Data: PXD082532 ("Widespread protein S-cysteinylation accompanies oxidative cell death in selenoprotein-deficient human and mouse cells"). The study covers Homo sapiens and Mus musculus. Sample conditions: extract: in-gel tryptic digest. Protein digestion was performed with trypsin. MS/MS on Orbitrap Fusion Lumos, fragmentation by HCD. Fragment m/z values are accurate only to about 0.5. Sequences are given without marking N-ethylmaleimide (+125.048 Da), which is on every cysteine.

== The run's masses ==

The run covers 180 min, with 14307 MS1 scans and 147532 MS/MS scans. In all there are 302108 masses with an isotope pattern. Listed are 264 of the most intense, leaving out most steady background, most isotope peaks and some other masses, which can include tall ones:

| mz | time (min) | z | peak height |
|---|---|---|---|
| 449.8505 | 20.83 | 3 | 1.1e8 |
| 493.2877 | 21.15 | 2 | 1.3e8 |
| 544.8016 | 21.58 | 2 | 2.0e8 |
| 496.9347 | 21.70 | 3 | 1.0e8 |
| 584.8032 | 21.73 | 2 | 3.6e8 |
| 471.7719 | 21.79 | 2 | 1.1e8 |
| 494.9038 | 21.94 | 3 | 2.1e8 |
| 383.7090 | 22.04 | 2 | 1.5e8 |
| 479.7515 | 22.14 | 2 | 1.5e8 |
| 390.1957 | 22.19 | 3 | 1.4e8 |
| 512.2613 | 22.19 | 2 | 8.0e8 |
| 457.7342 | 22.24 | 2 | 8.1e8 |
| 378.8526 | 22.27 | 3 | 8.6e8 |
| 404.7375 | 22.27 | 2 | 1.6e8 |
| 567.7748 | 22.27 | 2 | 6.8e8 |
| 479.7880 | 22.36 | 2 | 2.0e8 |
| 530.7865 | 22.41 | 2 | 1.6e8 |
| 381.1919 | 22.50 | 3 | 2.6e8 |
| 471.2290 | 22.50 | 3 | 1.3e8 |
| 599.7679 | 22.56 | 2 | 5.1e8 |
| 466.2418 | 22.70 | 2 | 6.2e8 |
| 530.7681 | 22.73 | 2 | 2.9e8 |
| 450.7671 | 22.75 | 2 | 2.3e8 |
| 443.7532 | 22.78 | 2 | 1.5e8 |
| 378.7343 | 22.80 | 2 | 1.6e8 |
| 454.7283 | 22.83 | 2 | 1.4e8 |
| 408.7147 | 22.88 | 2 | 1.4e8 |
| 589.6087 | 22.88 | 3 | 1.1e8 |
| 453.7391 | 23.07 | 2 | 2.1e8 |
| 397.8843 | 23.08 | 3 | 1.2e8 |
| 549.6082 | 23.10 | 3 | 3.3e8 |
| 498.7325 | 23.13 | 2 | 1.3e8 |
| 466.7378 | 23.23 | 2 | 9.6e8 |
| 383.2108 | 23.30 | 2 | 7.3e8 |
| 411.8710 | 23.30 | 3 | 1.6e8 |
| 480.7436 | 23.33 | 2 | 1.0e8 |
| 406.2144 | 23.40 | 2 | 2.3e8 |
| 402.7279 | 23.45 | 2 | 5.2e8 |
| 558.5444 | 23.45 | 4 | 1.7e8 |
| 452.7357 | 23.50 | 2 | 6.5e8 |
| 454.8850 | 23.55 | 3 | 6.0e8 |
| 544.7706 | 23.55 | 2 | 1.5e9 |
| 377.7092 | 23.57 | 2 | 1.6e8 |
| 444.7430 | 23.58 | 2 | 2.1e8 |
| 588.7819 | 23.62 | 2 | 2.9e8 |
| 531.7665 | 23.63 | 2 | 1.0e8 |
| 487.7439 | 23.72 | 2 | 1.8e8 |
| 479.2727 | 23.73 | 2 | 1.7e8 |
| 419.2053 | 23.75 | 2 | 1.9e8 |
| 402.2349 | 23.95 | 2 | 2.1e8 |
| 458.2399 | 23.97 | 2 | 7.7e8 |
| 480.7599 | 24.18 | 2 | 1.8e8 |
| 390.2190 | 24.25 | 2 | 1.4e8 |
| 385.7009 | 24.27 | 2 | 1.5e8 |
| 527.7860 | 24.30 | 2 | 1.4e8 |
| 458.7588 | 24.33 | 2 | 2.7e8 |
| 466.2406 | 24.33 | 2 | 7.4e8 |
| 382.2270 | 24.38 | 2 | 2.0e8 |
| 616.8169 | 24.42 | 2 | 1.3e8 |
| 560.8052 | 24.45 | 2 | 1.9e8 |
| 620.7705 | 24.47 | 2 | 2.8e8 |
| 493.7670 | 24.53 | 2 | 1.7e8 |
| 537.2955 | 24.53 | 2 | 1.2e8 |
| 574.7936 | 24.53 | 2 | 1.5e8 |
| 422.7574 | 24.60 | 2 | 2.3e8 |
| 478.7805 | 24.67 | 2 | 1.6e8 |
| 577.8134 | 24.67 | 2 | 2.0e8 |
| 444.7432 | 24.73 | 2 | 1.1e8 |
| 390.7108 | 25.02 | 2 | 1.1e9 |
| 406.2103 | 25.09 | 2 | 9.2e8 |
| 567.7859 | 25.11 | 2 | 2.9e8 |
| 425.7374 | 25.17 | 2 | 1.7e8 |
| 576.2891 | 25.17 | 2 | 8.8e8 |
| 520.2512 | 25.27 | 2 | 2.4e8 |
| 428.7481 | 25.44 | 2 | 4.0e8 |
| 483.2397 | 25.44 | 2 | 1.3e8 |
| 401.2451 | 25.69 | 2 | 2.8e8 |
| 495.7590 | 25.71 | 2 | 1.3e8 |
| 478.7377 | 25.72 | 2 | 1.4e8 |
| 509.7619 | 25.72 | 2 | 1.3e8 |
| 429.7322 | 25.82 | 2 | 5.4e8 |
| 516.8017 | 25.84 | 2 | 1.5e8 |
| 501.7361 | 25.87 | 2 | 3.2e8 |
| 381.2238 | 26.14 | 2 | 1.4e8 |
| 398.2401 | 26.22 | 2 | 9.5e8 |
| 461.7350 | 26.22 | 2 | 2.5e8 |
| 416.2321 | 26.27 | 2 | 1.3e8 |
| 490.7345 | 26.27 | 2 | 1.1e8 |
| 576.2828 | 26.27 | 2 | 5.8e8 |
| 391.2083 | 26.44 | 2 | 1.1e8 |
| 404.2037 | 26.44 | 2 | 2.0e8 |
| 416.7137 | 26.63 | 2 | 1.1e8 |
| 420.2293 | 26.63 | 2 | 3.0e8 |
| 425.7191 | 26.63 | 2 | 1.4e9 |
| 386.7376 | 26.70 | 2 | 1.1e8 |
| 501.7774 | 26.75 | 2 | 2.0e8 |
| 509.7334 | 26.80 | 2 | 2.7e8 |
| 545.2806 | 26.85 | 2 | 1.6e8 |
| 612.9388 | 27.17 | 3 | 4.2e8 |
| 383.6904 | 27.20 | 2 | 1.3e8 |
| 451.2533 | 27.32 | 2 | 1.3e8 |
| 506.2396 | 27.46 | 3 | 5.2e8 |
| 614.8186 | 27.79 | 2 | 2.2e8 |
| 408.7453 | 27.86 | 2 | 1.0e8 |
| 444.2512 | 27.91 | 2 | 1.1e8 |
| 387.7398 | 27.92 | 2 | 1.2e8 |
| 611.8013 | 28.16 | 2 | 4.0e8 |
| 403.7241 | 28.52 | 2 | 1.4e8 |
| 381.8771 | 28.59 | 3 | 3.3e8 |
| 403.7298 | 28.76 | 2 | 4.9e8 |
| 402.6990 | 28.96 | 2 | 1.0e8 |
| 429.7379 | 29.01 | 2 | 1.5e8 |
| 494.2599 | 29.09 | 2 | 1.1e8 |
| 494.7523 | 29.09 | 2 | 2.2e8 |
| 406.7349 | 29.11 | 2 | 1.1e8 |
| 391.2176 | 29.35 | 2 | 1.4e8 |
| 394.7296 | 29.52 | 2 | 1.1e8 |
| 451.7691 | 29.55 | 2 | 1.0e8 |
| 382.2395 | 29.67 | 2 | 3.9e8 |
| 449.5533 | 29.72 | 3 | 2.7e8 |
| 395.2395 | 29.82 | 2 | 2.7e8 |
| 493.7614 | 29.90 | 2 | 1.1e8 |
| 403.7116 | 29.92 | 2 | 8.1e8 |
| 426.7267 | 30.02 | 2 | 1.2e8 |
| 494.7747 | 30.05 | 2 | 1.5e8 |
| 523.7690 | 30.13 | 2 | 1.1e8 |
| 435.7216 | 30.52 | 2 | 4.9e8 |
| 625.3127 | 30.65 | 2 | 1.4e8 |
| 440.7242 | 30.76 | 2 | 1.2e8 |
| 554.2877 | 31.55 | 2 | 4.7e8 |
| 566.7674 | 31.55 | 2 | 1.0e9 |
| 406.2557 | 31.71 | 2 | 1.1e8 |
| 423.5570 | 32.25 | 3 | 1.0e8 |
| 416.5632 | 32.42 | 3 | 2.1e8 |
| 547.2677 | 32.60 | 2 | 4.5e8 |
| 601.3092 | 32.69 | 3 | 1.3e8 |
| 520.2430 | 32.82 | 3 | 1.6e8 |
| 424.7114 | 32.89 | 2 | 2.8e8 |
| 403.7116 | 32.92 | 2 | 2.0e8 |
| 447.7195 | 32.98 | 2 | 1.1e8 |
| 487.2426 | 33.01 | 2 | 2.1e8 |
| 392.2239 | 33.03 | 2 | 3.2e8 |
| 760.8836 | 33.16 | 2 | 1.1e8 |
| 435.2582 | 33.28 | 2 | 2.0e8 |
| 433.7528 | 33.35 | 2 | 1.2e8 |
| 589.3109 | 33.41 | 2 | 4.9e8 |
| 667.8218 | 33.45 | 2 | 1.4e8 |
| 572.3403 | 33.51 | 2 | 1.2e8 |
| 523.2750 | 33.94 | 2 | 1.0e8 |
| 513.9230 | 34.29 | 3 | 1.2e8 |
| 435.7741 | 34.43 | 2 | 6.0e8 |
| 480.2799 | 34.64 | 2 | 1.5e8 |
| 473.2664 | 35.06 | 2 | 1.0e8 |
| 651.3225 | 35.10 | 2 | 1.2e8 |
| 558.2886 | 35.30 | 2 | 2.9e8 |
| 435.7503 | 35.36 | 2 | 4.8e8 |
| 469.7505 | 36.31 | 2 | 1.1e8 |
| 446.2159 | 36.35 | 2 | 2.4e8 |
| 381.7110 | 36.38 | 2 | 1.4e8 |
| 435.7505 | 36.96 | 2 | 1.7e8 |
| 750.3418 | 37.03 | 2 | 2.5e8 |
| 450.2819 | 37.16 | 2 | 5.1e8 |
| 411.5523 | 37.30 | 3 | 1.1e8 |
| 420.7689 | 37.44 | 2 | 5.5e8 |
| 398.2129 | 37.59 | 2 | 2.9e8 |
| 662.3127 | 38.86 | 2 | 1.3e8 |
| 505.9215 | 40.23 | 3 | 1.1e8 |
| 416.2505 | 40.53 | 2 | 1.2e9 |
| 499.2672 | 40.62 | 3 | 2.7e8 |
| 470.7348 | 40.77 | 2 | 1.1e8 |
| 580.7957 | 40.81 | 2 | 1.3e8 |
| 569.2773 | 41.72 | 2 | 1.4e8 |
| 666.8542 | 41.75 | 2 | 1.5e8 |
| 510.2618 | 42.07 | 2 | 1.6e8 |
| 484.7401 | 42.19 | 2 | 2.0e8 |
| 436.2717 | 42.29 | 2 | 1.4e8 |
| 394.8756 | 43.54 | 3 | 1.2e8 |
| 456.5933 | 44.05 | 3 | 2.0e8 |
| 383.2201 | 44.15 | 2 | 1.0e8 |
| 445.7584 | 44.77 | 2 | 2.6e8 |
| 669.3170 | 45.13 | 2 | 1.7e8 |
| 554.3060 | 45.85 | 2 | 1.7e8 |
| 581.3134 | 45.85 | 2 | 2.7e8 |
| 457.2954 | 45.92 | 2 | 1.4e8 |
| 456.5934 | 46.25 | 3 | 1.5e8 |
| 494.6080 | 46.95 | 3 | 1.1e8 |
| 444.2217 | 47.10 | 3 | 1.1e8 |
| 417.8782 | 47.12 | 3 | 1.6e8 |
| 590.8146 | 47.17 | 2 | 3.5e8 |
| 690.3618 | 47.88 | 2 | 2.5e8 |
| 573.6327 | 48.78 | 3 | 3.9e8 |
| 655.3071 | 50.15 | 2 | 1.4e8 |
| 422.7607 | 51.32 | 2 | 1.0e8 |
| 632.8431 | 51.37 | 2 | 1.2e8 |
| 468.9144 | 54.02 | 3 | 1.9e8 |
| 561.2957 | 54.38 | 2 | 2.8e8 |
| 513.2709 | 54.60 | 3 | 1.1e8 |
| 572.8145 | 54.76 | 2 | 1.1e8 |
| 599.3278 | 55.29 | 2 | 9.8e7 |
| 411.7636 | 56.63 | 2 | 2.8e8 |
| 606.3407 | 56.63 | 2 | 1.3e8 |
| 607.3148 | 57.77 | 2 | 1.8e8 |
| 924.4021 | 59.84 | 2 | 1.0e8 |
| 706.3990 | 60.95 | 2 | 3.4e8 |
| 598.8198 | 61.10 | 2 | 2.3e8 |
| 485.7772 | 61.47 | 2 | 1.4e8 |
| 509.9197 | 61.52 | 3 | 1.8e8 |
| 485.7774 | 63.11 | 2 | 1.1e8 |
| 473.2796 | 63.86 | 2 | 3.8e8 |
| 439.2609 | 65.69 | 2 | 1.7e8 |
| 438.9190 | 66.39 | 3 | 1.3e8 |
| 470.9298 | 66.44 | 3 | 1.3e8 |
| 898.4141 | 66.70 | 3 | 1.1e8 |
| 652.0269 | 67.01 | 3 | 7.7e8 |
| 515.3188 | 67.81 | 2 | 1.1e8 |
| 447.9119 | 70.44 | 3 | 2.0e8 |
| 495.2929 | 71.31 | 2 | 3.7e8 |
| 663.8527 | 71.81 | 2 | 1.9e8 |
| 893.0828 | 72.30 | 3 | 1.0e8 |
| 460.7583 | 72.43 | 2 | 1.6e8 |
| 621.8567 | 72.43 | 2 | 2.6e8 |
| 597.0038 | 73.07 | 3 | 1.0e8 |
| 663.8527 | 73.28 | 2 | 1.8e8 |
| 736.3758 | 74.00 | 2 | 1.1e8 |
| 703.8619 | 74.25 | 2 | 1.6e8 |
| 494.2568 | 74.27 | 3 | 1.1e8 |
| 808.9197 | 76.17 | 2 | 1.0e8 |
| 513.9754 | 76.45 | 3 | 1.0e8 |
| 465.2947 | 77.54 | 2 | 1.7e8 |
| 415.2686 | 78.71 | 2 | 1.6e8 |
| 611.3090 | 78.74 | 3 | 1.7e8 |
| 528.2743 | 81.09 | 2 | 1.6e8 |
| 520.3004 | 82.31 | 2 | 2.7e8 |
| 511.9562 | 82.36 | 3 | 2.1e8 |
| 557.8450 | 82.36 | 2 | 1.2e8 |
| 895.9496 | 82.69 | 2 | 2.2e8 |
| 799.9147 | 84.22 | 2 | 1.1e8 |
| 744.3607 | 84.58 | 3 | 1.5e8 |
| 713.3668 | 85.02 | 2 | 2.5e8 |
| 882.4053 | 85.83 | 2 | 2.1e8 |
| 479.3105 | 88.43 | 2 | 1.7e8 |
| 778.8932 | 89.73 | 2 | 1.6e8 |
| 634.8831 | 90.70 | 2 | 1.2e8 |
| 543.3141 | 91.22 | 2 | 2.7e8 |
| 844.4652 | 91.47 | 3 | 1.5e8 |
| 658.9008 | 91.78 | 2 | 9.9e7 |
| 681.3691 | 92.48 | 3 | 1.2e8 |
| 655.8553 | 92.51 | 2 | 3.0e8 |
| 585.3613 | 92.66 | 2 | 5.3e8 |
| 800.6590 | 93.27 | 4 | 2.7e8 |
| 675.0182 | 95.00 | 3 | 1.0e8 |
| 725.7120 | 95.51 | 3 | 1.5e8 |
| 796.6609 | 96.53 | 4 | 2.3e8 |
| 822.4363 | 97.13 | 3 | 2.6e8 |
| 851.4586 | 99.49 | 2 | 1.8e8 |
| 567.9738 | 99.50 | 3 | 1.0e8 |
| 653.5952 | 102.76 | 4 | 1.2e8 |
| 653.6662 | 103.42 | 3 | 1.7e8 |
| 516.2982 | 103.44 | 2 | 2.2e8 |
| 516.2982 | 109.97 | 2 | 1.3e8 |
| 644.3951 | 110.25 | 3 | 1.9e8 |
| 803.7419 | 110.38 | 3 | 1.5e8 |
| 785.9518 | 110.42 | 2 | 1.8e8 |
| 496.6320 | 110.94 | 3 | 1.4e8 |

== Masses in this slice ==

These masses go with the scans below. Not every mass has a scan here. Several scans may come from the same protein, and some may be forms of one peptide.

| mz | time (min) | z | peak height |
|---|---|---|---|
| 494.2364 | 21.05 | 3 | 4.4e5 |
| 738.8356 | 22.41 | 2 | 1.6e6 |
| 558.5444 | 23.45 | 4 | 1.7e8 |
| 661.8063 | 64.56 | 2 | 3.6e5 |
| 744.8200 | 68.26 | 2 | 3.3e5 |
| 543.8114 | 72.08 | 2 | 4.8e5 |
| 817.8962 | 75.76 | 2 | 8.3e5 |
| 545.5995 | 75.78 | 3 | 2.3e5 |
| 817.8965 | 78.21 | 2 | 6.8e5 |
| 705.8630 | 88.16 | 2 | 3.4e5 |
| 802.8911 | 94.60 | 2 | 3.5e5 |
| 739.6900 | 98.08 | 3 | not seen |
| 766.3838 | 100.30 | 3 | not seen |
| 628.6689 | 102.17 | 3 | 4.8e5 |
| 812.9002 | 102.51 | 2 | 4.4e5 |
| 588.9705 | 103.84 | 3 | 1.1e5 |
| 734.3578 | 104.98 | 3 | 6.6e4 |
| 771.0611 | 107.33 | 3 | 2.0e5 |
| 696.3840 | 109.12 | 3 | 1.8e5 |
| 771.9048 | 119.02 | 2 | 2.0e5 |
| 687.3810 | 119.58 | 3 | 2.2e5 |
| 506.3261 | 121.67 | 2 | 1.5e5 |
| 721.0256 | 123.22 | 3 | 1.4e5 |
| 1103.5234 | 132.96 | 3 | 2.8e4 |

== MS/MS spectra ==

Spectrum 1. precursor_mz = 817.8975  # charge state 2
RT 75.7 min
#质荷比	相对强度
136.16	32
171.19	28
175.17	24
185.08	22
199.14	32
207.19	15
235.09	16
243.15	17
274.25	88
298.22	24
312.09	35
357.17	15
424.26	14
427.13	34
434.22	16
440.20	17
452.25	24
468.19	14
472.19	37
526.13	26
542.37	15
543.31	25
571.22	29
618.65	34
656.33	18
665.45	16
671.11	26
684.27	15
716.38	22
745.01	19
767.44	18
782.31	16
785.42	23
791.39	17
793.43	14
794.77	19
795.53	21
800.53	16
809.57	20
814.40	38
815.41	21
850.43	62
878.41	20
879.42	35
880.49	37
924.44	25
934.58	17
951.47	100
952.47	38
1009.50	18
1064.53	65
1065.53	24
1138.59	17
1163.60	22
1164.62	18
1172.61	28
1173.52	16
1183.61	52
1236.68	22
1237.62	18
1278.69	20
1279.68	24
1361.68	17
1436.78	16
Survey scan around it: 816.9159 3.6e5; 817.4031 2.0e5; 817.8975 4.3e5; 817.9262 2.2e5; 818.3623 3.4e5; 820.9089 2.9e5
Peptide: CKDVLTGQEFDVR (very high, 99%)
Source protein: Glycerol-3-phosphate dehydrogenase, mitochondrial (GPD2, P43304, Homo sapiens)
Peak labels:
* 951.47 = y_8
* 274.25 = y_2
* 1064.53 = y_9
* 850.43 = y_7
* 952.47 = y_8 isotope
* 472.19 = b_3
* 571.22 = b_4
* 543.31 = a_4
* 175.17 = y_1
* 1065.53 = y_9 isotope
* 785.42 = b_6
* 1163.60 = y_10
* 1278.69 = y_11
* 1164.62 = y_10 isotope
* 767.44 = b_6-H2O
* 656.33 = a_5
* 1361.68 = b_11
* 665.45 = y_5
* 684.27 = b_5
* 357.17 = b_2
* 793.43 = y_6

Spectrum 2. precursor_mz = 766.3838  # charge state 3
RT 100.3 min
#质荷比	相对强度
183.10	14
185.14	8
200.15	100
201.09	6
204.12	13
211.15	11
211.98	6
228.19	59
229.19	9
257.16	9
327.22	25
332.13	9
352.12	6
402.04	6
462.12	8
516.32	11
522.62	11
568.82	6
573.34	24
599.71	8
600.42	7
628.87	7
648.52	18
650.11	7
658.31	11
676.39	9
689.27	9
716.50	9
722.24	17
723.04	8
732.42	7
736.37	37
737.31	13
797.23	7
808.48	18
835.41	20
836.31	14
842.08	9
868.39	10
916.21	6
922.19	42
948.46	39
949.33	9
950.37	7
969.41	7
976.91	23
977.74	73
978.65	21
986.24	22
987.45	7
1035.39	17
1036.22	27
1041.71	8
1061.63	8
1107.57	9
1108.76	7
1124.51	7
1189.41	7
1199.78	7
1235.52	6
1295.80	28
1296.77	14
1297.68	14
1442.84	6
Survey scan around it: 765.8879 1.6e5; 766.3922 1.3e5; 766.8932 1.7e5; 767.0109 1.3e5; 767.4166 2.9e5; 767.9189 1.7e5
Peptide: NLVQCGDFPHLLVYGPSGAGK (very high, 99%)
Source protein: Replication factor C subunit 3 (RFC3, P40938, Homo sapiens)
Peak labels:
* 200.15 = a_2
* 228.19 = b_2
* 922.19 = y_17²⁺
* 948.46 = y_10
* 736.37 = y_8
* 1295.80 = y_13
* 327.22 = b_3
* 573.34 = y_7
* 986.24 = y_18²⁺
* 835.41 = y_9
* 648.52 = y_13²⁺
* 1035.39 = y_19²⁺
* 1296.77 = y_13 isotope
* 836.31 = y_9 isotope
* 737.31 = y_8 isotope
* 204.12 = y_2
* 211.15 = b_2-NH3
* 516.32 = y_6
* 257.16 = y_3-H2O
* 332.13 = y_4
* 949.33 = y_10 isotope
* 599.71 = y_12²⁺
* 1061.63 = y_11
* 1442.84 = y_14

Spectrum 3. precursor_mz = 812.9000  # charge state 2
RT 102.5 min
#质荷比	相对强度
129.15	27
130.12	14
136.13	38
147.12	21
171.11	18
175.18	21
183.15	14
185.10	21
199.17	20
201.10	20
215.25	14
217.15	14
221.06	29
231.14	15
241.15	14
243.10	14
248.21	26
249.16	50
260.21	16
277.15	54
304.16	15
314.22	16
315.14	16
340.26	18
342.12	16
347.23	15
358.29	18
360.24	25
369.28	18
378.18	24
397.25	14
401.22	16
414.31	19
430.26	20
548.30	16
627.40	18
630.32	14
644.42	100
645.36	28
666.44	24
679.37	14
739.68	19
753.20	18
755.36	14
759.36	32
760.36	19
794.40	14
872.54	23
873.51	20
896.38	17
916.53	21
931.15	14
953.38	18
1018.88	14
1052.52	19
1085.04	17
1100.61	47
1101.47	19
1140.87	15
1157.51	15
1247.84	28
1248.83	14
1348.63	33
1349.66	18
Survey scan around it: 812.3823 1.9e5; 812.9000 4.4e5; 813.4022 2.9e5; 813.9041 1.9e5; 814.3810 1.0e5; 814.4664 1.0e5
Peptide: FETFCLDPSLVTK (very high, 99%)
Source protein: Signal recognition particle subunit SRP68 (SRP68, Q9UHB9, Homo sapiens)
Peak labels:
* 644.42 = y_6
* 277.15 = b_2
* 249.16 = a_2
* 1100.61 = y_9
* 1348.63 = y_11
* 759.36 = y_7
* 645.36 = y_6 isotope
* 129.15 = y_1-H2O
* 248.21 = y_2
* 360.24 = b_3-H2O
* 378.18 = b_3
* 872.54 = y_8
* 147.12 = y_1
* 739.68 = y_12²⁺
* 1101.47 = y_9 isotope
* 760.36 = y_7 isotope
* 1349.66 = y_11 isotope
* 753.20 = b_5
* 627.40 = y_6-NH3
* 347.23 = y_3
* 231.14 = y_2-NH3

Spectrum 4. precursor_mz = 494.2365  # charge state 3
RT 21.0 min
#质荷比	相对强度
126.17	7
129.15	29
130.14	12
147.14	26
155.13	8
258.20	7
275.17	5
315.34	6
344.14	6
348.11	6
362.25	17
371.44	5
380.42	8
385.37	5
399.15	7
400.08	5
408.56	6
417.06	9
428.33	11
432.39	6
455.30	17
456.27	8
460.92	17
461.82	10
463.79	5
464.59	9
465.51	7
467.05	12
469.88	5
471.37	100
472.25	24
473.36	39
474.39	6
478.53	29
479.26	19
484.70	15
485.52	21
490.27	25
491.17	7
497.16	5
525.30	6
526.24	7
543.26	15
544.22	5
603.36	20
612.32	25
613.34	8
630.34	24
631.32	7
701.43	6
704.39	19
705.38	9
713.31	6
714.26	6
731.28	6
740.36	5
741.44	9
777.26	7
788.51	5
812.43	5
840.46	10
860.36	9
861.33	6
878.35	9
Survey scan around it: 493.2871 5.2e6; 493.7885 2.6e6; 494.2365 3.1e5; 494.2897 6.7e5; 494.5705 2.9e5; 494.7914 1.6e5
Peptide: [+26.0157]-KGTDDSM[+15.9949]TLQSQK (high, 85%)
Source protein: Histone deacetylase complex subunit SAP18 (SAP18, O00422, Homo sapiens)
Peak labels:
* 129.15 = y_1-H2O
* 147.14 = y_1
* 490.27 = y_4
* 612.32 = b_6-H2O
* 630.34 = b_6
* 603.36 = y_5
* 704.39 = y_6
* 362.25 = y_3
* 460.92 = y_8-H2O²⁺
* 543.26 = b_5
* 428.33 = b_4
* 878.35 = b_8
* 860.36 = b_8-H2O
* 705.38 = y_6 isotope
* 613.34 = b_6-H2O isotope
* 155.13 = b_1
* 631.32 = b_6 isotope
* 258.20 = y_2-NH3
* 491.17 = y_4 isotope
* 777.26 = b_7
* 526.24 = b_5-NH3
* 525.30 = b_5-H2O
* 469.88 = y_8²⁺
* 544.22 = b_5 isotope
* 275.17 = y_2

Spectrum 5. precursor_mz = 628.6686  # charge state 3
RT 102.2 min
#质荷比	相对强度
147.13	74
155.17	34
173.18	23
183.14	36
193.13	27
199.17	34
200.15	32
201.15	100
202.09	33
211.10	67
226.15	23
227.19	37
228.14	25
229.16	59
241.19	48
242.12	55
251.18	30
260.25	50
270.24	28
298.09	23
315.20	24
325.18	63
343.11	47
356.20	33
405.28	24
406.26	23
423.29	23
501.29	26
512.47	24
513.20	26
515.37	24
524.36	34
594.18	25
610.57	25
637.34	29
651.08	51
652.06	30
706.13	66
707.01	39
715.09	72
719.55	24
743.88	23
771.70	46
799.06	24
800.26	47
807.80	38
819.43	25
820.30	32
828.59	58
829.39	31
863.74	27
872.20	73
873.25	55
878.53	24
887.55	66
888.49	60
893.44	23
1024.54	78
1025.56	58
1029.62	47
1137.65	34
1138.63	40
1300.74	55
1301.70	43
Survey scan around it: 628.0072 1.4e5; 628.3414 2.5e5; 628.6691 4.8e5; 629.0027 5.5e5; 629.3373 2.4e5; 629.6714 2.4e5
Peptide: [+42.0106]-VSNLQYLHSYLTYIK (high, 85%)
Source protein: Signal recognition particle subunit SRP68 (SRP68, Q9UHB9, Homo sapiens)
Peak labels:
* 201.15 = a_2
* 1024.54 = y_8
* 147.13 = y_1
* 872.20 = y_14²⁺
* 715.09 = y_11²⁺
* 211.10 = b_2-H2O
* 887.55 = y_7
* 325.18 = b_3-H2O
* 229.16 = b_2
* 1025.56 = y_8 isotope
* 828.59 = y_13²⁺
* 1300.74 = y_10
* 651.08 = y_10²⁺
* 260.25 = y_2
* 343.11 = b_3
* 771.70 = y_12²⁺
* 1301.70 = y_10 isotope
* 524.36 = y_4
* 1137.65 = y_9
* 637.34 = y_5
* 513.20 = y_8²⁺
* 819.43 = y_13-H2O²⁺
* 315.20 = a_3
* 405.28 = y_3-H2O
* 423.29 = y_3

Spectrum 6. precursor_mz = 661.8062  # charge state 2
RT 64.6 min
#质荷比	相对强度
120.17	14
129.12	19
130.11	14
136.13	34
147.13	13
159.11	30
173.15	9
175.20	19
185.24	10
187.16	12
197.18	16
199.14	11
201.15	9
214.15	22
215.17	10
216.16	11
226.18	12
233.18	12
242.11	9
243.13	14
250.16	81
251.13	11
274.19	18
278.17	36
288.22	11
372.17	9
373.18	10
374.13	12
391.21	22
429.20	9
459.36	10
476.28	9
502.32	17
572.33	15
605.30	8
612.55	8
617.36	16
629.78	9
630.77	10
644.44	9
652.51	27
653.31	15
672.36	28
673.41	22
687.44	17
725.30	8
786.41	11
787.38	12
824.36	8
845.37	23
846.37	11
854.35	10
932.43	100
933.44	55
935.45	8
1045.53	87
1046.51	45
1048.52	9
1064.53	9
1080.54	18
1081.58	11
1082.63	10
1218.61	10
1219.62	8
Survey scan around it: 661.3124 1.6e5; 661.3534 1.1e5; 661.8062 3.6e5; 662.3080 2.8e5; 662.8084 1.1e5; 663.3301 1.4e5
Peptide: NYLSCDVEVR (very high, 99%)
Source protein: Glycerol-3-phosphate dehydrogenase, mitochondrial (GPD2, P43304, Homo sapiens)
Peak labels:
* 932.43 = y_7
* 1045.53 = y_8
* 250.16 = a_2
* 933.44 = y_7 isotope
* 1046.51 = y_8 isotope
* 278.17 = b_2
* 136.13 = immonium Y
* 845.37 = y_6
* 391.21 = b_3
* 175.20 = y_1
* 274.19 = y_2
* 502.32 = y_4
* 617.36 = y_5
* 374.13 = b_3-NH3
* 846.37 = y_6 isotope
* 373.18 = b_3-H2O

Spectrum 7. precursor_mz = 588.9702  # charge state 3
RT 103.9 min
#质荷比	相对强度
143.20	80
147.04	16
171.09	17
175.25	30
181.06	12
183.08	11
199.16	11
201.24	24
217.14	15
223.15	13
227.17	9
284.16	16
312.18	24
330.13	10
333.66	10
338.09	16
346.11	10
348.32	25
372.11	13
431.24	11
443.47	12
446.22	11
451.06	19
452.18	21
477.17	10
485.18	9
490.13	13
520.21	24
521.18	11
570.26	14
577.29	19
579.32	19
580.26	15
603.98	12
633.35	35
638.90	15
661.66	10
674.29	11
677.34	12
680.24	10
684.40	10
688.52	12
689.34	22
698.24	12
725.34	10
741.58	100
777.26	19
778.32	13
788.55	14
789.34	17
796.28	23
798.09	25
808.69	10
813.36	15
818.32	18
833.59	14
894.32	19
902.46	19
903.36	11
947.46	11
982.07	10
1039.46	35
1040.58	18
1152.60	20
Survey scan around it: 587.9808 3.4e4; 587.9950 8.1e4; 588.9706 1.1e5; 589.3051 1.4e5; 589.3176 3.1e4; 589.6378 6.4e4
Peptide: GLLSELLHNCDGQLK (very high, 99%)
Source protein: Replication factor C subunit 3 (RFC3, P40938, Homo sapiens)
Peak labels:
* 741.58 = y_12²⁺
* 143.20 = a_2
* 633.35 = y_10²⁺
* 1039.46 = y_8
* 798.09 = y_13²⁺
* 520.21 = y_8²⁺
* 452.18 = y_7²⁺
* 1152.60 = y_9
* 902.46 = y_7
* 1040.58 = y_8 isotope
* 171.09 = b_2
* 147.04 = y_1
* 284.16 = b_3
* 223.15 = y_4²⁺
* 903.36 = y_7 isotope

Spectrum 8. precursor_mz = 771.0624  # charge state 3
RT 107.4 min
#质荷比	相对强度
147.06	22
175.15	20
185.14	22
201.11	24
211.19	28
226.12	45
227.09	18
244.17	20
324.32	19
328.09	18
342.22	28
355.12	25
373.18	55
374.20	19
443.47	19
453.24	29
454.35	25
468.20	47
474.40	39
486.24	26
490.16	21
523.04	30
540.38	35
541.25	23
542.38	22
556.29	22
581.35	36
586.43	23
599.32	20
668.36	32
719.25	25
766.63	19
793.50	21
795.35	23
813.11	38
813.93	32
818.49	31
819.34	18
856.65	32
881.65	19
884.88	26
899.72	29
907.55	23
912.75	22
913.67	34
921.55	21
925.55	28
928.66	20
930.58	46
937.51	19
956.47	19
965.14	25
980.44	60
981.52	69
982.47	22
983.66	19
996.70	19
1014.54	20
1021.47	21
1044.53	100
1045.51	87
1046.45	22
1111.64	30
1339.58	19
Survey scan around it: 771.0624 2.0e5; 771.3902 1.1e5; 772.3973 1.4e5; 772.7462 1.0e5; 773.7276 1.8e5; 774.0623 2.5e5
Peptide: CGSLLSPLLEKPPPSWSAM[+15.9949]R selected as M+1 (high, 85%)
Source protein: DNA-directed RNA polymerase I subunit RPA2 (POLR1B, Q9H9Y6, Homo sapiens)
Peak labels:
* 1044.53 = y_9
* 373.18 = b_3
* 468.20 = b_4-H2O
* 474.40 = y_8²⁺
* 813.11 = y_14²⁺
* 581.35 = b_5-H2O
* 856.65 = y_15²⁺
* 668.36 = b_6-H2O
* 523.04 = y_9²⁺
* 486.24 = b_4
* 355.12 = b_3-H2O
* 201.11 = a_1
* 175.15 = y_1
* 599.32 = b_5
* 374.20 = b_3 isotope

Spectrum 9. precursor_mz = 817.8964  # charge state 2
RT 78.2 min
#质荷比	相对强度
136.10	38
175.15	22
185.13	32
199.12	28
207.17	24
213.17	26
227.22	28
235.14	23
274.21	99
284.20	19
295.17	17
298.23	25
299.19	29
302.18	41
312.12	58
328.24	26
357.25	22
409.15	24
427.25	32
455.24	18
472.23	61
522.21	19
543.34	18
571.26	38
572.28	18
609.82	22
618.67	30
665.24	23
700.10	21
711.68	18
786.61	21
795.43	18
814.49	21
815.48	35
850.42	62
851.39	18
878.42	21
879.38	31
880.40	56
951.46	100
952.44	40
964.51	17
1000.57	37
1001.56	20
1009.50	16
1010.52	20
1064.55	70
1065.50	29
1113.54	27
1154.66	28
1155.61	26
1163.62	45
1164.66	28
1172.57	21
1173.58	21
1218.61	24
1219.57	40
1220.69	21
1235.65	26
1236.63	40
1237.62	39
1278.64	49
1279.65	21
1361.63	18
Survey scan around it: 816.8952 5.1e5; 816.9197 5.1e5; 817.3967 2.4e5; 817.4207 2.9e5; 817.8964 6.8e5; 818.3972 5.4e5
Same precursor as scan 1, but 3 min later. Recurring here: scan 1's y_1, y_2, y_5, y_7, y_8, y_9, y_10 and y_11.
Peptide: CKDVLTGQEFDVR (very high, 99%)
Source protein: Glycerol-3-phosphate dehydrogenase, mitochondrial (GPD2, P43304, Homo sapiens)
Peak labels:
* 951.46 = y_8
* 274.21 = y_2
* 1064.55 = y_9
* 850.42 = y_7
* 472.23 = b_3
* 1278.64 = y_11
* 1163.62 = y_10
* 952.44 = y_8 isotope
* 571.26 = b_4
* 1065.50 = y_9 isotope
* 1164.66 = y_10 isotope
* 1218.61 = a_10
* 665.24 = y_5
* 357.25 = b_2
* 175.15 = y_1
* 1279.65 = y_11 isotope
* 543.34 = a_4
* 572.28 = b_4 isotope
* 1361.63 = b_11
* 455.24 = b_3-NH3
* 851.39 = y_7 isotope

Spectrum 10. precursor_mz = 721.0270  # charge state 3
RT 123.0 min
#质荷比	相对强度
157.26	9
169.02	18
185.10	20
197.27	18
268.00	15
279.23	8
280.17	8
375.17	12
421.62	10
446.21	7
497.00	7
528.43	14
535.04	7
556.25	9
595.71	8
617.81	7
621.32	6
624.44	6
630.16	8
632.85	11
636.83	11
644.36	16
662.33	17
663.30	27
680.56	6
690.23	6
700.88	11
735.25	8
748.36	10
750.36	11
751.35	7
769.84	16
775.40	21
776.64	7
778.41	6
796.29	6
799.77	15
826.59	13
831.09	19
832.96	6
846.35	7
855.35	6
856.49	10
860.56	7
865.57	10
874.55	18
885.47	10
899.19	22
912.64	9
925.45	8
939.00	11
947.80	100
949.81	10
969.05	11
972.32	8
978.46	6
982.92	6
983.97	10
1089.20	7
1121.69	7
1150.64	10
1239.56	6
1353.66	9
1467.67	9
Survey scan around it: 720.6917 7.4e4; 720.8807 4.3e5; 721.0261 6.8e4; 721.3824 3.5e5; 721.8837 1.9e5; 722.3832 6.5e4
Peptide: VPAPSIEDICHVLSTVCK (very high, 99%)
Source protein: Replication factor C subunit 3 (RFC3, P40938, Homo sapiens)
Peak labels:
* 947.80 = y_15²⁺
* 899.19 = y_14²⁺
* 775.40 = y_6
* 874.55 = y_7
* 197.27 = b_2
* 662.33 = y_5
* 644.36 = b_11²⁺ or y_5-H2O
* 375.17 = y_2
* 750.36 = b_13²⁺
* 856.49 = y_7-H2O
* 1150.64 = b_10
* 1467.67 = y_11
* 846.35 = y_13-H2O²⁺
* 855.35 = y_13²⁺
* 982.92 = y_16²⁺
* 1239.56 = y_9

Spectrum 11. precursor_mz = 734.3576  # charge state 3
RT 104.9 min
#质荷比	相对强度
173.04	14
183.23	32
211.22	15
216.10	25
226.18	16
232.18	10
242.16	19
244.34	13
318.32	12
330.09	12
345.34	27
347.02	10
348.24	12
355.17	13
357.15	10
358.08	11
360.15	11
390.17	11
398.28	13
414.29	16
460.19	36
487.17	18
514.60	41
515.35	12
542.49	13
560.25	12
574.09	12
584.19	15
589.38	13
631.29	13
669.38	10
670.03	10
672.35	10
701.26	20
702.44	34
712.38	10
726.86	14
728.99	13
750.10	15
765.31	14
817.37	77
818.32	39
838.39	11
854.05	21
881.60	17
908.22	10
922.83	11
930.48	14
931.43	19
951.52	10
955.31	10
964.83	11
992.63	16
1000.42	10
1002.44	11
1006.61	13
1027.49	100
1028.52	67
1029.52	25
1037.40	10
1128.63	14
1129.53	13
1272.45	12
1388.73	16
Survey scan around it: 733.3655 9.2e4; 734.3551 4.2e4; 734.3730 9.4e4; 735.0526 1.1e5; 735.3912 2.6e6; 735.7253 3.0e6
Peptide: TNMLLQLDGSTPICEDIGR (very high, 99%)
Source protein: Mitochondrial-processing peptidase subunit beta (PMPCB, O75439, Homo sapiens)
Peak labels:
* 1027.49 = y_8
* 817.37 = y_6
* 1028.52 = y_8 isotope
* 514.60 = y_8²⁺
* 818.32 = y_6 isotope
* 460.19 = b_4 or y_4
* 345.34 = y_3
* 216.10 = b_2
* 701.26 = b_6
* 1128.63 = y_9
* 930.48 = y_7
* 589.38 = y_5
* 1272.45 = y_11
* 330.09 = b_3-NH3
* 232.18 = y_2
* 347.02 = b_3

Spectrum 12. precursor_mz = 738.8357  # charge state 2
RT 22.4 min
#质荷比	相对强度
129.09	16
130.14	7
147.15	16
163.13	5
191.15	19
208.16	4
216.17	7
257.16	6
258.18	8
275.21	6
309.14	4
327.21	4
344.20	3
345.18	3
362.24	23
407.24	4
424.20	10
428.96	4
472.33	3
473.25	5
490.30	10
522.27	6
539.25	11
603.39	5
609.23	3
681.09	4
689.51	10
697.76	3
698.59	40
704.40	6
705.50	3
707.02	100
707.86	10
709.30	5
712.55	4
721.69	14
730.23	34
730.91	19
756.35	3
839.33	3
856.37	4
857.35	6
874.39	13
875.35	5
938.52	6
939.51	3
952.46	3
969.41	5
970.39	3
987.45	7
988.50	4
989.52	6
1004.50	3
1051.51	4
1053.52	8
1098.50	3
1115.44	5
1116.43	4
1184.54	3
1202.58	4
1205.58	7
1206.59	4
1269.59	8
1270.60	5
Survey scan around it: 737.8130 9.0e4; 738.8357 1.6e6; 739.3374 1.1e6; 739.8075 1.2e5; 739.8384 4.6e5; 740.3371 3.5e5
Peptide: unknown

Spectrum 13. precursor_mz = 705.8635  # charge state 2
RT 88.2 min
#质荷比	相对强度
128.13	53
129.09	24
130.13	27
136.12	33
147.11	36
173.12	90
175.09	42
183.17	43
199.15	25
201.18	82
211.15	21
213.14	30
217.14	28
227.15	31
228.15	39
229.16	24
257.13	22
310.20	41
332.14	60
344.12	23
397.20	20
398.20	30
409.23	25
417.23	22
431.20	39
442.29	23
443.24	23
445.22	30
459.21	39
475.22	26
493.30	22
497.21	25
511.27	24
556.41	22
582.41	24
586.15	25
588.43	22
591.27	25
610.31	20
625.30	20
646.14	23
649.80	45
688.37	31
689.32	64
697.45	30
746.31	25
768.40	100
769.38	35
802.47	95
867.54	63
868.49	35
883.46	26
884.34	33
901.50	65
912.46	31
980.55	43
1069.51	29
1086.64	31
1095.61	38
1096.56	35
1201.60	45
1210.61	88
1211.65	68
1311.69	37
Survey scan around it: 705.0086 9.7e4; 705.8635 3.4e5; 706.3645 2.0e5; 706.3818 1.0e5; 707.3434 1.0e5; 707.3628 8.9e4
Peptide: AGKRFEIACYK (very low, 35%); else EAMVAFFNAAIAR (very low, 30%)
The evidence is split between these peptides.
Peak labels (top candidate):
* 802.47 = b_7
* 689.32 = b_6
* 310.20 = y_2
* 147.11 = y_1
* 136.12 = immonium Y
* 130.13 = y_1-NH3
* 591.27 = y_4-H2O
* 417.23 = y_6-H2O²⁺
* 257.13 = b_3

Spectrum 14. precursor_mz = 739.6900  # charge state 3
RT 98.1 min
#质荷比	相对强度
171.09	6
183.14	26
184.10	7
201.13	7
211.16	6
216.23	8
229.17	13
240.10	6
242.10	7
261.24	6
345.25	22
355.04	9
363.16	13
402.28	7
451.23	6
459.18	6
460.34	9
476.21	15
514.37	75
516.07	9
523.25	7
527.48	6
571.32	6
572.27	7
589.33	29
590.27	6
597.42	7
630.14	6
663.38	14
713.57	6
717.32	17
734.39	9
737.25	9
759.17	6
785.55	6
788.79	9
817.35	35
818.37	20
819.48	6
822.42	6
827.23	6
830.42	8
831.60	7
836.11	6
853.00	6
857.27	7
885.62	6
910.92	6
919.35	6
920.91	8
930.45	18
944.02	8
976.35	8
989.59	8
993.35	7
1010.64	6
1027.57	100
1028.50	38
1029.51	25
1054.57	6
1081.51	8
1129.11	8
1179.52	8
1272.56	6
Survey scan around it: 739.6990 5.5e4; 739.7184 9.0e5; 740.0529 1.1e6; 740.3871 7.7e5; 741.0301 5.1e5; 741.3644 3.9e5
Relative to scan 11, this peptide measures about 16.00 Da heavier. Shared peaks include scan 11's b_2, y_3, y_6, y_7, y_8, y_8²⁺ and y_11. Moved by the same mass: that scan's b_3 to 363.16, b_6 to 717.32.
Peptide: TNM[+15.9949]LLQLDGSTPICEDIGR (very high, 99%)
Source protein: Mitochondrial-processing peptidase subunit beta (PMPCB, O75439, Homo sapiens)
Peak labels:
* 1027.57 = y_8
* 514.37 = y_8²⁺
* 1028.50 = y_8 isotope
* 817.35 = y_6
* 589.33 = y_5 or b_5
* 345.25 = y_3
* 818.37 = y_6 isotope
* 930.45 = y_7
* 717.32 = b_6
* 476.21 = b_4
* 363.16 = b_3
* 460.34 = y_4
* 830.42 = b_7
* 216.23 = b_2
* 459.18 = b_4-NH3
* 1272.56 = y_11

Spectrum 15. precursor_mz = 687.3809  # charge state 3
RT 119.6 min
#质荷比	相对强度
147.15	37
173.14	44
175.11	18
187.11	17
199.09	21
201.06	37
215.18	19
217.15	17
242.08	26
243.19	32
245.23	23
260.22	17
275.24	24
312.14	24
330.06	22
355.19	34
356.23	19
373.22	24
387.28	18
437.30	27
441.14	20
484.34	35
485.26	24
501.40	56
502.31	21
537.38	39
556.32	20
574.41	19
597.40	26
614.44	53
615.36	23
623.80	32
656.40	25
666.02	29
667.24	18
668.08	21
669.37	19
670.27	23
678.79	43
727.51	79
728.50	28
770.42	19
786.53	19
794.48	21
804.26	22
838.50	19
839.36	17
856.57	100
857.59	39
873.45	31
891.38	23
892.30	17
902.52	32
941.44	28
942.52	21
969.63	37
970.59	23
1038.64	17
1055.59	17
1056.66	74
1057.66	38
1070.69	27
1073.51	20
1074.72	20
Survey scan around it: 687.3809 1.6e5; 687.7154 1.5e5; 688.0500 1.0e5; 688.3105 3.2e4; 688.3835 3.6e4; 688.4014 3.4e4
Peptide: [+42.0106]-ANKEFGDSLSLEILQIIK (moderate, 80%); else ANK[+42.0106]EFGDSLSLEILQIIK (very low, 10%)
The peaks do not settle the modification site.
Source protein: Signal recognition particle subunit SRP68 (SRP68, Q9UHB9, Homo sapiens)
Peak labels (top candidate):
* 856.57 = y_7
* 727.51 = y_6
* 1056.66 = y_9
* 501.40 = y_4
* 614.44 = y_5
* 537.38 = b_10-H2O²⁺
* 857.59 = y_7 isotope
* 1057.66 = y_9 isotope
* 969.63 = y_8
* 147.15 = y_1
* 484.34 = y_4-NH3
* 355.19 = y_3-H2O
* 243.19 = b_4²⁺ or y_2-NH3
* 728.50 = y_6 isotope
* 597.40 = y_5-NH3
* 373.22 = y_3
* 615.36 = y_5 isotope
* 970.59 = y_8 isotope
* 891.38 = b_8
* 804.26 = b_7
* 502.31 = y_4 isotope
* 1073.51 = b_10-H2O
* 187.11 = y_3²⁺
* 260.22 = y_2
* 1038.64 = y_9-H2O

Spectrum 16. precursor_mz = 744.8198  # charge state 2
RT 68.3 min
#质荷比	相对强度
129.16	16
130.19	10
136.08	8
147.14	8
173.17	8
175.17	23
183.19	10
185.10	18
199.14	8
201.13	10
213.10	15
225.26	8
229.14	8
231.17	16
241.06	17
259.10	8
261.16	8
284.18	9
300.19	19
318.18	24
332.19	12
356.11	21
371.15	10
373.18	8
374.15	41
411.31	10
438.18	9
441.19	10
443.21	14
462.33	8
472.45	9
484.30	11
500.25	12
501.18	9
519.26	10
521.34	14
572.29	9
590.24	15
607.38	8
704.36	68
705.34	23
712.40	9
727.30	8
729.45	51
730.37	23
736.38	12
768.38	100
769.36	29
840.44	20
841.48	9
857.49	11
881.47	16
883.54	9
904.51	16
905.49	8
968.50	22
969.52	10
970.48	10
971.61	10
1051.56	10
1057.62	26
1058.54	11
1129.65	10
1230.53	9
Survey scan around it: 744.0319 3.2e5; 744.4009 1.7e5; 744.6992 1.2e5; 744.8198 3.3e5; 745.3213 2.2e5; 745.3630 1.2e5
Peptide: [+42.0106]-SEDFSLPAYM[+15.9949]DR (high, 85%)
Source protein: Cytochrome c oxidase subunit 4 isoform 1, mitochondrial (COX4I1, P13073, Homo sapiens)
Peak labels:
* 768.38 = y_6
* 704.36 = b_6-NH3
* 374.15 = b_3
* 769.36 = y_6 isotope
* 705.34 = b_6-NH3 isotope
* 175.17 = y_1
* 968.50 = y_8
* 356.11 = b_3-H2O
* 241.06 = b_2-H2O
* 231.17 = a_2
* 881.47 = y_7
* 590.24 = b_5-H2O
* 521.34 = b_4
* 969.52 = y_8 isotope
* 1230.53 = y_10
* 259.10 = b_2
* 136.08 = immonium Y

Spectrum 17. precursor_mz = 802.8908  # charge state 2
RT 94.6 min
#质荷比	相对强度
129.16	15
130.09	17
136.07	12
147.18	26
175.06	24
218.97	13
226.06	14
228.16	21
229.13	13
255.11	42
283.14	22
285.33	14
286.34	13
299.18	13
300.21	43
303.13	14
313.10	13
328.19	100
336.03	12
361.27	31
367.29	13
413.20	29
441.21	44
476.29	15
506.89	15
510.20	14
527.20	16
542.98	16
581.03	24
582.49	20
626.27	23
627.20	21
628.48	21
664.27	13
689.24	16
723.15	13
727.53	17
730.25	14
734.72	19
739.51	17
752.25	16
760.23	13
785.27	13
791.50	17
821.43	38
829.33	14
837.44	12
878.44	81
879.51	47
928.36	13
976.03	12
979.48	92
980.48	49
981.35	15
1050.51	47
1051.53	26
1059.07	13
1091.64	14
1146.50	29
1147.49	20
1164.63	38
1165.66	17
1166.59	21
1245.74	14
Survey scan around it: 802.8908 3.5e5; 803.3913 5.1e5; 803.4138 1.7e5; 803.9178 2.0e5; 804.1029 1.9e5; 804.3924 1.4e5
Peptide: CVINATGPFTDSVR (very high, 99%)
Source protein: Glycerol-3-phosphate dehydrogenase, mitochondrial (GPD2, P43304, Homo sapiens)
Peak labels:
* 328.19 = b_2
* 979.48 = y_9
* 878.44 = y_8
* 980.48 = y_9 isotope
* 879.51 = y_8 isotope
* 1050.51 = y_10
* 441.21 = b_3
* 300.21 = a_2
* 821.43 = y_7
* 1164.63 = y_11
* 361.27 = y_3
* 413.20 = a_3
* 1146.50 = y_11-H2O
* 1051.53 = y_10 isotope
* 175.06 = y_1
* 626.27 = b_5
* 1165.66 = y_11 isotope
* 527.20 = a_4
* 476.29 = y_4

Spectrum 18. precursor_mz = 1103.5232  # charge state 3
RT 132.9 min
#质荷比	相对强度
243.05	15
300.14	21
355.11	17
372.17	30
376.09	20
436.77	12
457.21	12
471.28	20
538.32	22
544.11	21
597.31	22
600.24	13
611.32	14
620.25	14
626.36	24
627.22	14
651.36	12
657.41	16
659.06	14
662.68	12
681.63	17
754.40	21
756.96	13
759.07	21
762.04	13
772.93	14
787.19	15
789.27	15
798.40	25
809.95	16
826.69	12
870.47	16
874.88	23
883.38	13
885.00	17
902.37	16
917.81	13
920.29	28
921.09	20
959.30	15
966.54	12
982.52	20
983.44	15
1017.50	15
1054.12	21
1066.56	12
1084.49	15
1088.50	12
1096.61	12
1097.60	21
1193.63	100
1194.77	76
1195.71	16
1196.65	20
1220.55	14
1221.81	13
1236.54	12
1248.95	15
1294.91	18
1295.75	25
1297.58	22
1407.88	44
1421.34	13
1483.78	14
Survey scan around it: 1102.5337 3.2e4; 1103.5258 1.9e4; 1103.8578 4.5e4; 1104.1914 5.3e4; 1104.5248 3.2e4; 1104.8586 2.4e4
Peptide: GECM[+15.9949]EDNPDSLVNQEVLTPGQLFLMFLK (high, 90%)
Source protein: DNA-directed RNA polymerase I subunit RPA2 (POLR1B, Q9H9Y6, Homo sapiens)
Peak labels:
* 1193.63 = y_10
* 1194.77 = y_10 isotope
* 1407.88 = y_12
* 920.29 = b_7
* 798.40 = y_6
* 538.32 = y_4
* 597.31 = y_10²⁺
* 1097.60 = precursor-H2O³⁺
* 544.11 = b_4-H2O
* 1294.91 = y_11
* 1017.50 = b_8
* 1096.61 = y_9
* 651.36 = y_5

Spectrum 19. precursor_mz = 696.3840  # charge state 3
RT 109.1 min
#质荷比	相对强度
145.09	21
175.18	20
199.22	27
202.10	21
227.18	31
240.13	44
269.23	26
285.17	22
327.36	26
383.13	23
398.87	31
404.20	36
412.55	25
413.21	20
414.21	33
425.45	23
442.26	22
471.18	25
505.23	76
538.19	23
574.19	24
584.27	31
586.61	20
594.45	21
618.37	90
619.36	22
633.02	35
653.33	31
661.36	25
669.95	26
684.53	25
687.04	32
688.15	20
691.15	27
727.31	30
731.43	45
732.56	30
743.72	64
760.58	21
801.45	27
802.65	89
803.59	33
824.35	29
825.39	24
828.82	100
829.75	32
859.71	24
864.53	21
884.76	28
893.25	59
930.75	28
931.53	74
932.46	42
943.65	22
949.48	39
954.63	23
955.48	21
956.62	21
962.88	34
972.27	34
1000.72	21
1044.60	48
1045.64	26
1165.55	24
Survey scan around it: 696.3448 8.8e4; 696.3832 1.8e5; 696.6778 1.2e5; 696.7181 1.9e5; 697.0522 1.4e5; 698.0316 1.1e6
Peptide: SGGTEGLLAEKLEALITQTR (very high, 99%)
Source protein: Signal recognition particle subunit SRP68 (SRP68, Q9UHB9, Homo sapiens)
Peak labels:
* 828.82 = y_15²⁺
* 618.37 = y_5
* 802.65 = y_7
* 505.23 = y_4
* 931.53 = y_8
* 743.72 = y_13²⁺
* 893.25 = y_16²⁺
* 1044.60 = y_9
* 731.43 = y_6
* 932.46 = y_8 isotope
* 404.20 = y_3
* 972.27 = y_18²⁺
* 803.59 = y_7 isotope
* 687.04 = y_12²⁺
* 584.27 = b_7-H2O
* 1045.64 = y_9 isotope
* 669.95 = b_14-H2O²⁺
* 471.18 = b_6-H2O
* 943.65 = y_17²⁺
* 619.36 = y_5 isotope
* 285.17 = b_4-H2O
* 202.10 = b_3
* 145.09 = b_2
* 1000.72 = y_19²⁺
* 175.18 = y_1

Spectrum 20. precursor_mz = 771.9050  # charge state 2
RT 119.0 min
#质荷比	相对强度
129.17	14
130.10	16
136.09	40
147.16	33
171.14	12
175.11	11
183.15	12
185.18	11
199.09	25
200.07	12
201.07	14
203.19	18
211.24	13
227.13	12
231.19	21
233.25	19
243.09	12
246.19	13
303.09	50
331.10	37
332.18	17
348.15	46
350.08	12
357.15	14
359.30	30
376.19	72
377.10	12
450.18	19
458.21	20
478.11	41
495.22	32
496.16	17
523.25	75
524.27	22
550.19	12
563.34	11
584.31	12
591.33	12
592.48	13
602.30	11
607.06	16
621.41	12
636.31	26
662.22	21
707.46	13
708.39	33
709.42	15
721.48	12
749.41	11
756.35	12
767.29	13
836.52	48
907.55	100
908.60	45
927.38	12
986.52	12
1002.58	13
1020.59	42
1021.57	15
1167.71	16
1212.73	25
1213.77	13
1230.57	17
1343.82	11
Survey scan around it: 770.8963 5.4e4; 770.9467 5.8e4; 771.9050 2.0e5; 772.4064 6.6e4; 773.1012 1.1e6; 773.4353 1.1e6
Peptide: CFFIAQSYVLVK (very high, 99%)
Source protein: Signal recognition particle subunit SRP68 (SRP68, Q9UHB9, Homo sapiens)
Peak labels:
* 907.55 = y_8
* 523.25 = b_3
* 376.19 = b_2
* 836.52 = y_7
* 348.15 = a_2
* 908.60 = y_8 isotope
* 1020.59 = y_9
* 136.09 = immonium Y
* 708.39 = y_6
* 147.16 = y_1
* 495.22 = a_3
* 359.30 = y_3
* 636.31 = b_4
* 524.27 = b_3 isotope
* 458.21 = y_4
* 1167.71 = y_10
* 130.10 = y_1-NH3
* 709.42 = y_6 isotope
* 1021.57 = y_9 isotope
* 201.07 = a_1
* 129.17 = y_1-H2O
* 246.19 = y_2
* 1002.58 = y_9-H2O
* 707.46 = b_5
* 621.41 = y_5
* 584.31 = y_10²⁺
* 377.10 = b_2 isotope

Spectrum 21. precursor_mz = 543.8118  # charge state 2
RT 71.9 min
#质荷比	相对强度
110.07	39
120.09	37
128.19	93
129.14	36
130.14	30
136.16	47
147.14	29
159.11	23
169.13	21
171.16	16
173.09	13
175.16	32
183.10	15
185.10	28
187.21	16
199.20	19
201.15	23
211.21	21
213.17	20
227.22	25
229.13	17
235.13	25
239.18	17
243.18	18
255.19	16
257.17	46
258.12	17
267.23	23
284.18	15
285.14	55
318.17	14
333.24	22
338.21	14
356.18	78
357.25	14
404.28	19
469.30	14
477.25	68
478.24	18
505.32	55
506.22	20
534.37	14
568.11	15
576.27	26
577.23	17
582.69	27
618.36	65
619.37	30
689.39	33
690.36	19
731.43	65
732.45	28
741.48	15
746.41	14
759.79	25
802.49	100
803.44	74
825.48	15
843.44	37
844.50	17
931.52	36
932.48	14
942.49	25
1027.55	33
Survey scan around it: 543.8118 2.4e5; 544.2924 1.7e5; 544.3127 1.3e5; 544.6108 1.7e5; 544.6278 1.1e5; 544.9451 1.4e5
Relative to scan 19, this peptide measures about 1000.52 Da lighter. The peaks in common include scan 19's y_1, y_3, y_4, y_5, y_6, y_7 and y_8.
Peptide: [+42.0106]-LEALITQTR (moderate, 80%)
Source protein: Signal recognition particle subunit SRP68 (SRP68, Q9UHB9, Homo sapiens), if the peptide is right
Peak labels:
* 802.49 = y_7
* 128.19 = a_1
* 356.18 = b_3
* 618.36 = y_5
* 731.43 = y_6
* 285.14 = b_2
* 505.32 = y_4
* 257.17 = a_2
* 931.52 = y_8
* 175.16 = y_1
* 619.37 = y_5 isotope
* 732.45 = y_6 isotope
* 267.23 = b_2-H2O
* 506.22 = y_4 isotope
* 404.28 = y_3
* 357.25 = b_3 isotope
* 469.30 = b_4
* 932.48 = y_8 isotope
* 338.21 = b_3-H2O

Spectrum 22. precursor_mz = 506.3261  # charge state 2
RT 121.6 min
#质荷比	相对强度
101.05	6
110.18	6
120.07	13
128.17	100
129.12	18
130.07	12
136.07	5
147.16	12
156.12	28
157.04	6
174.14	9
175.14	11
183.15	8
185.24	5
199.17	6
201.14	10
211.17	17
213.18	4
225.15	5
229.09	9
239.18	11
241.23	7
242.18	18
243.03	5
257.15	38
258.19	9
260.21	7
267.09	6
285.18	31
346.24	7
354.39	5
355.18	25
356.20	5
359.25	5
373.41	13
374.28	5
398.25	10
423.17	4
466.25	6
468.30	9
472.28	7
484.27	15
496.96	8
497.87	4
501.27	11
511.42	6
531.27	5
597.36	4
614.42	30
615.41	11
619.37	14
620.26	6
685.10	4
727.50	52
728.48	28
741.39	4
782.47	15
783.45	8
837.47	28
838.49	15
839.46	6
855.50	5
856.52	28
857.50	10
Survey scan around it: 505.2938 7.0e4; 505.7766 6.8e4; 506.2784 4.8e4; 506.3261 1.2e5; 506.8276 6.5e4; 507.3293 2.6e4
Peptide: [+42.0106]-LEILQIIK (high, 85%)
Source protein: Signal recognition particle subunit SRP68 (SRP68, Q9UHB9, Homo sapiens) (or a close relative)
Peak labels:
* 128.17 = a_1
* 727.50 = y_6
* 257.15 = a_2
* 285.18 = b_2
* 614.42 = y_5
* 856.52 = y_7
* 728.48 = y_6 isotope
* 156.12 = b_1
* 242.18 = y_2-H2O
* 373.41 = y_3
* 147.16 = y_1
* 615.41 = y_5 isotope
* 501.27 = y_4
* 398.25 = b_3
* 857.50 = y_7 isotope
* 260.21 = y_2
* 267.09 = b_2-H2O
* 511.42 = b_4
* 597.36 = y_5-NH3

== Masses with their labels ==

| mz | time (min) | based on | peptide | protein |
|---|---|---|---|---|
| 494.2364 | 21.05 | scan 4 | [+26.0157]-KGTDDSM[+15.9949]TLQSQK | SAP18 |
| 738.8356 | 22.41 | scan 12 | no label | - |
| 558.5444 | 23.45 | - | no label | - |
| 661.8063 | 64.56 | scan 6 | NYLSCDVEVR | GPD2 |
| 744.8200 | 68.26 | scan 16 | [+42.0106]-SEDFSLPAYM[+15.9949]DR | COX4I1 |
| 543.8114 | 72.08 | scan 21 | [+42.0106]-LEALITQTR (uncertain) | SRP68, if the peptide is right |
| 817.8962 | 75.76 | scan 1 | CKDVLTGQEFDVR | GPD2 |
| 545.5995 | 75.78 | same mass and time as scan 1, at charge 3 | CKDVLTGQEFDVR | GPD2 |
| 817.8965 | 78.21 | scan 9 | CKDVLTGQEFDVR | GPD2 |
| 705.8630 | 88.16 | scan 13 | AGKRFEIACYK (only a guess) | - |
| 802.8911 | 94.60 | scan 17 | CVINATGPFTDSVR | GPD2 |
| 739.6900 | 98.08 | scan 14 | TNM[+15.9949]LLQLDGSTPICEDIGR | PMPCB |
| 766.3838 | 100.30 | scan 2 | NLVQCGDFPHLLVYGPSGAGK | RFC3 |
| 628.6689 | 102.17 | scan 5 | [+42.0106]-VSNLQYLHSYLTYIK | SRP68 |
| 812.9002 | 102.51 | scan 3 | FETFCLDPSLVTK | SRP68 |
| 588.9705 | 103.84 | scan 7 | GLLSELLHNCDGQLK | RFC3 |
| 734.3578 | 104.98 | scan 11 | TNMLLQLDGSTPICEDIGR | PMPCB |
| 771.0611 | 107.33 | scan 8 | CGSLLSPLLEKPPPSWSAM[+15.9949]R selected as M+1 | POLR1B |
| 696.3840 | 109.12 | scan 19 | SGGTEGLLAEKLEALITQTR | SRP68 |
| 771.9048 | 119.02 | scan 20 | CFFIAQSYVLVK | SRP68 |
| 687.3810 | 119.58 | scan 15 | [+42.0106]-ANKEFGDSLSLEILQIIK (site uncertain) | SRP68 |
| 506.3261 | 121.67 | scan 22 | [+42.0106]-LEILQIIK | SRP68 (or a close relative) |
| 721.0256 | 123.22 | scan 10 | VPAPSIEDICHVLSTVCK | RFC3 |
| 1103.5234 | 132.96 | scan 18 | GECM[+15.9949]EDNPDSLVNQEVLTPGQLFLMFLK | POLR1B |

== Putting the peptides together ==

- Scans 1, 6, 9 and 17: 3 peptides of Glycerol-3-phosphate dehydrogenase, mitochondrial (GPD2, P43304, Homo sapiens). These scans cover residues 270-282, 285-298 and 381-390 of its 727 residues.
- Scans 2, 7 and 10: 3 peptides of Replication factor C subunit 3 (RFC3, P40938, Homo sapiens). These scans cover residues 28-48, 184-201 and 294-308 of its 356 residues.
- Scans 3, 5, 15, 19, 20 and 22: 6 peptides of Signal recognition particle subunit SRP68 (SRP68, Q9UHB9, Homo sapiens). These scans cover residues 50-67, 267-286, 373-387, 466-477 and 558-570 of its 627 residues. 1 of the peptides could also come from a close relative. Scan 21 may belong here too.
- Scans 8 and 18: 2 peptides of DNA-directed RNA polymerase I subunit RPA2 (POLR1B, Q9H9Y6, Homo sapiens). These scans cover residues 359-386 and 1073-1092 of its 1135 residues.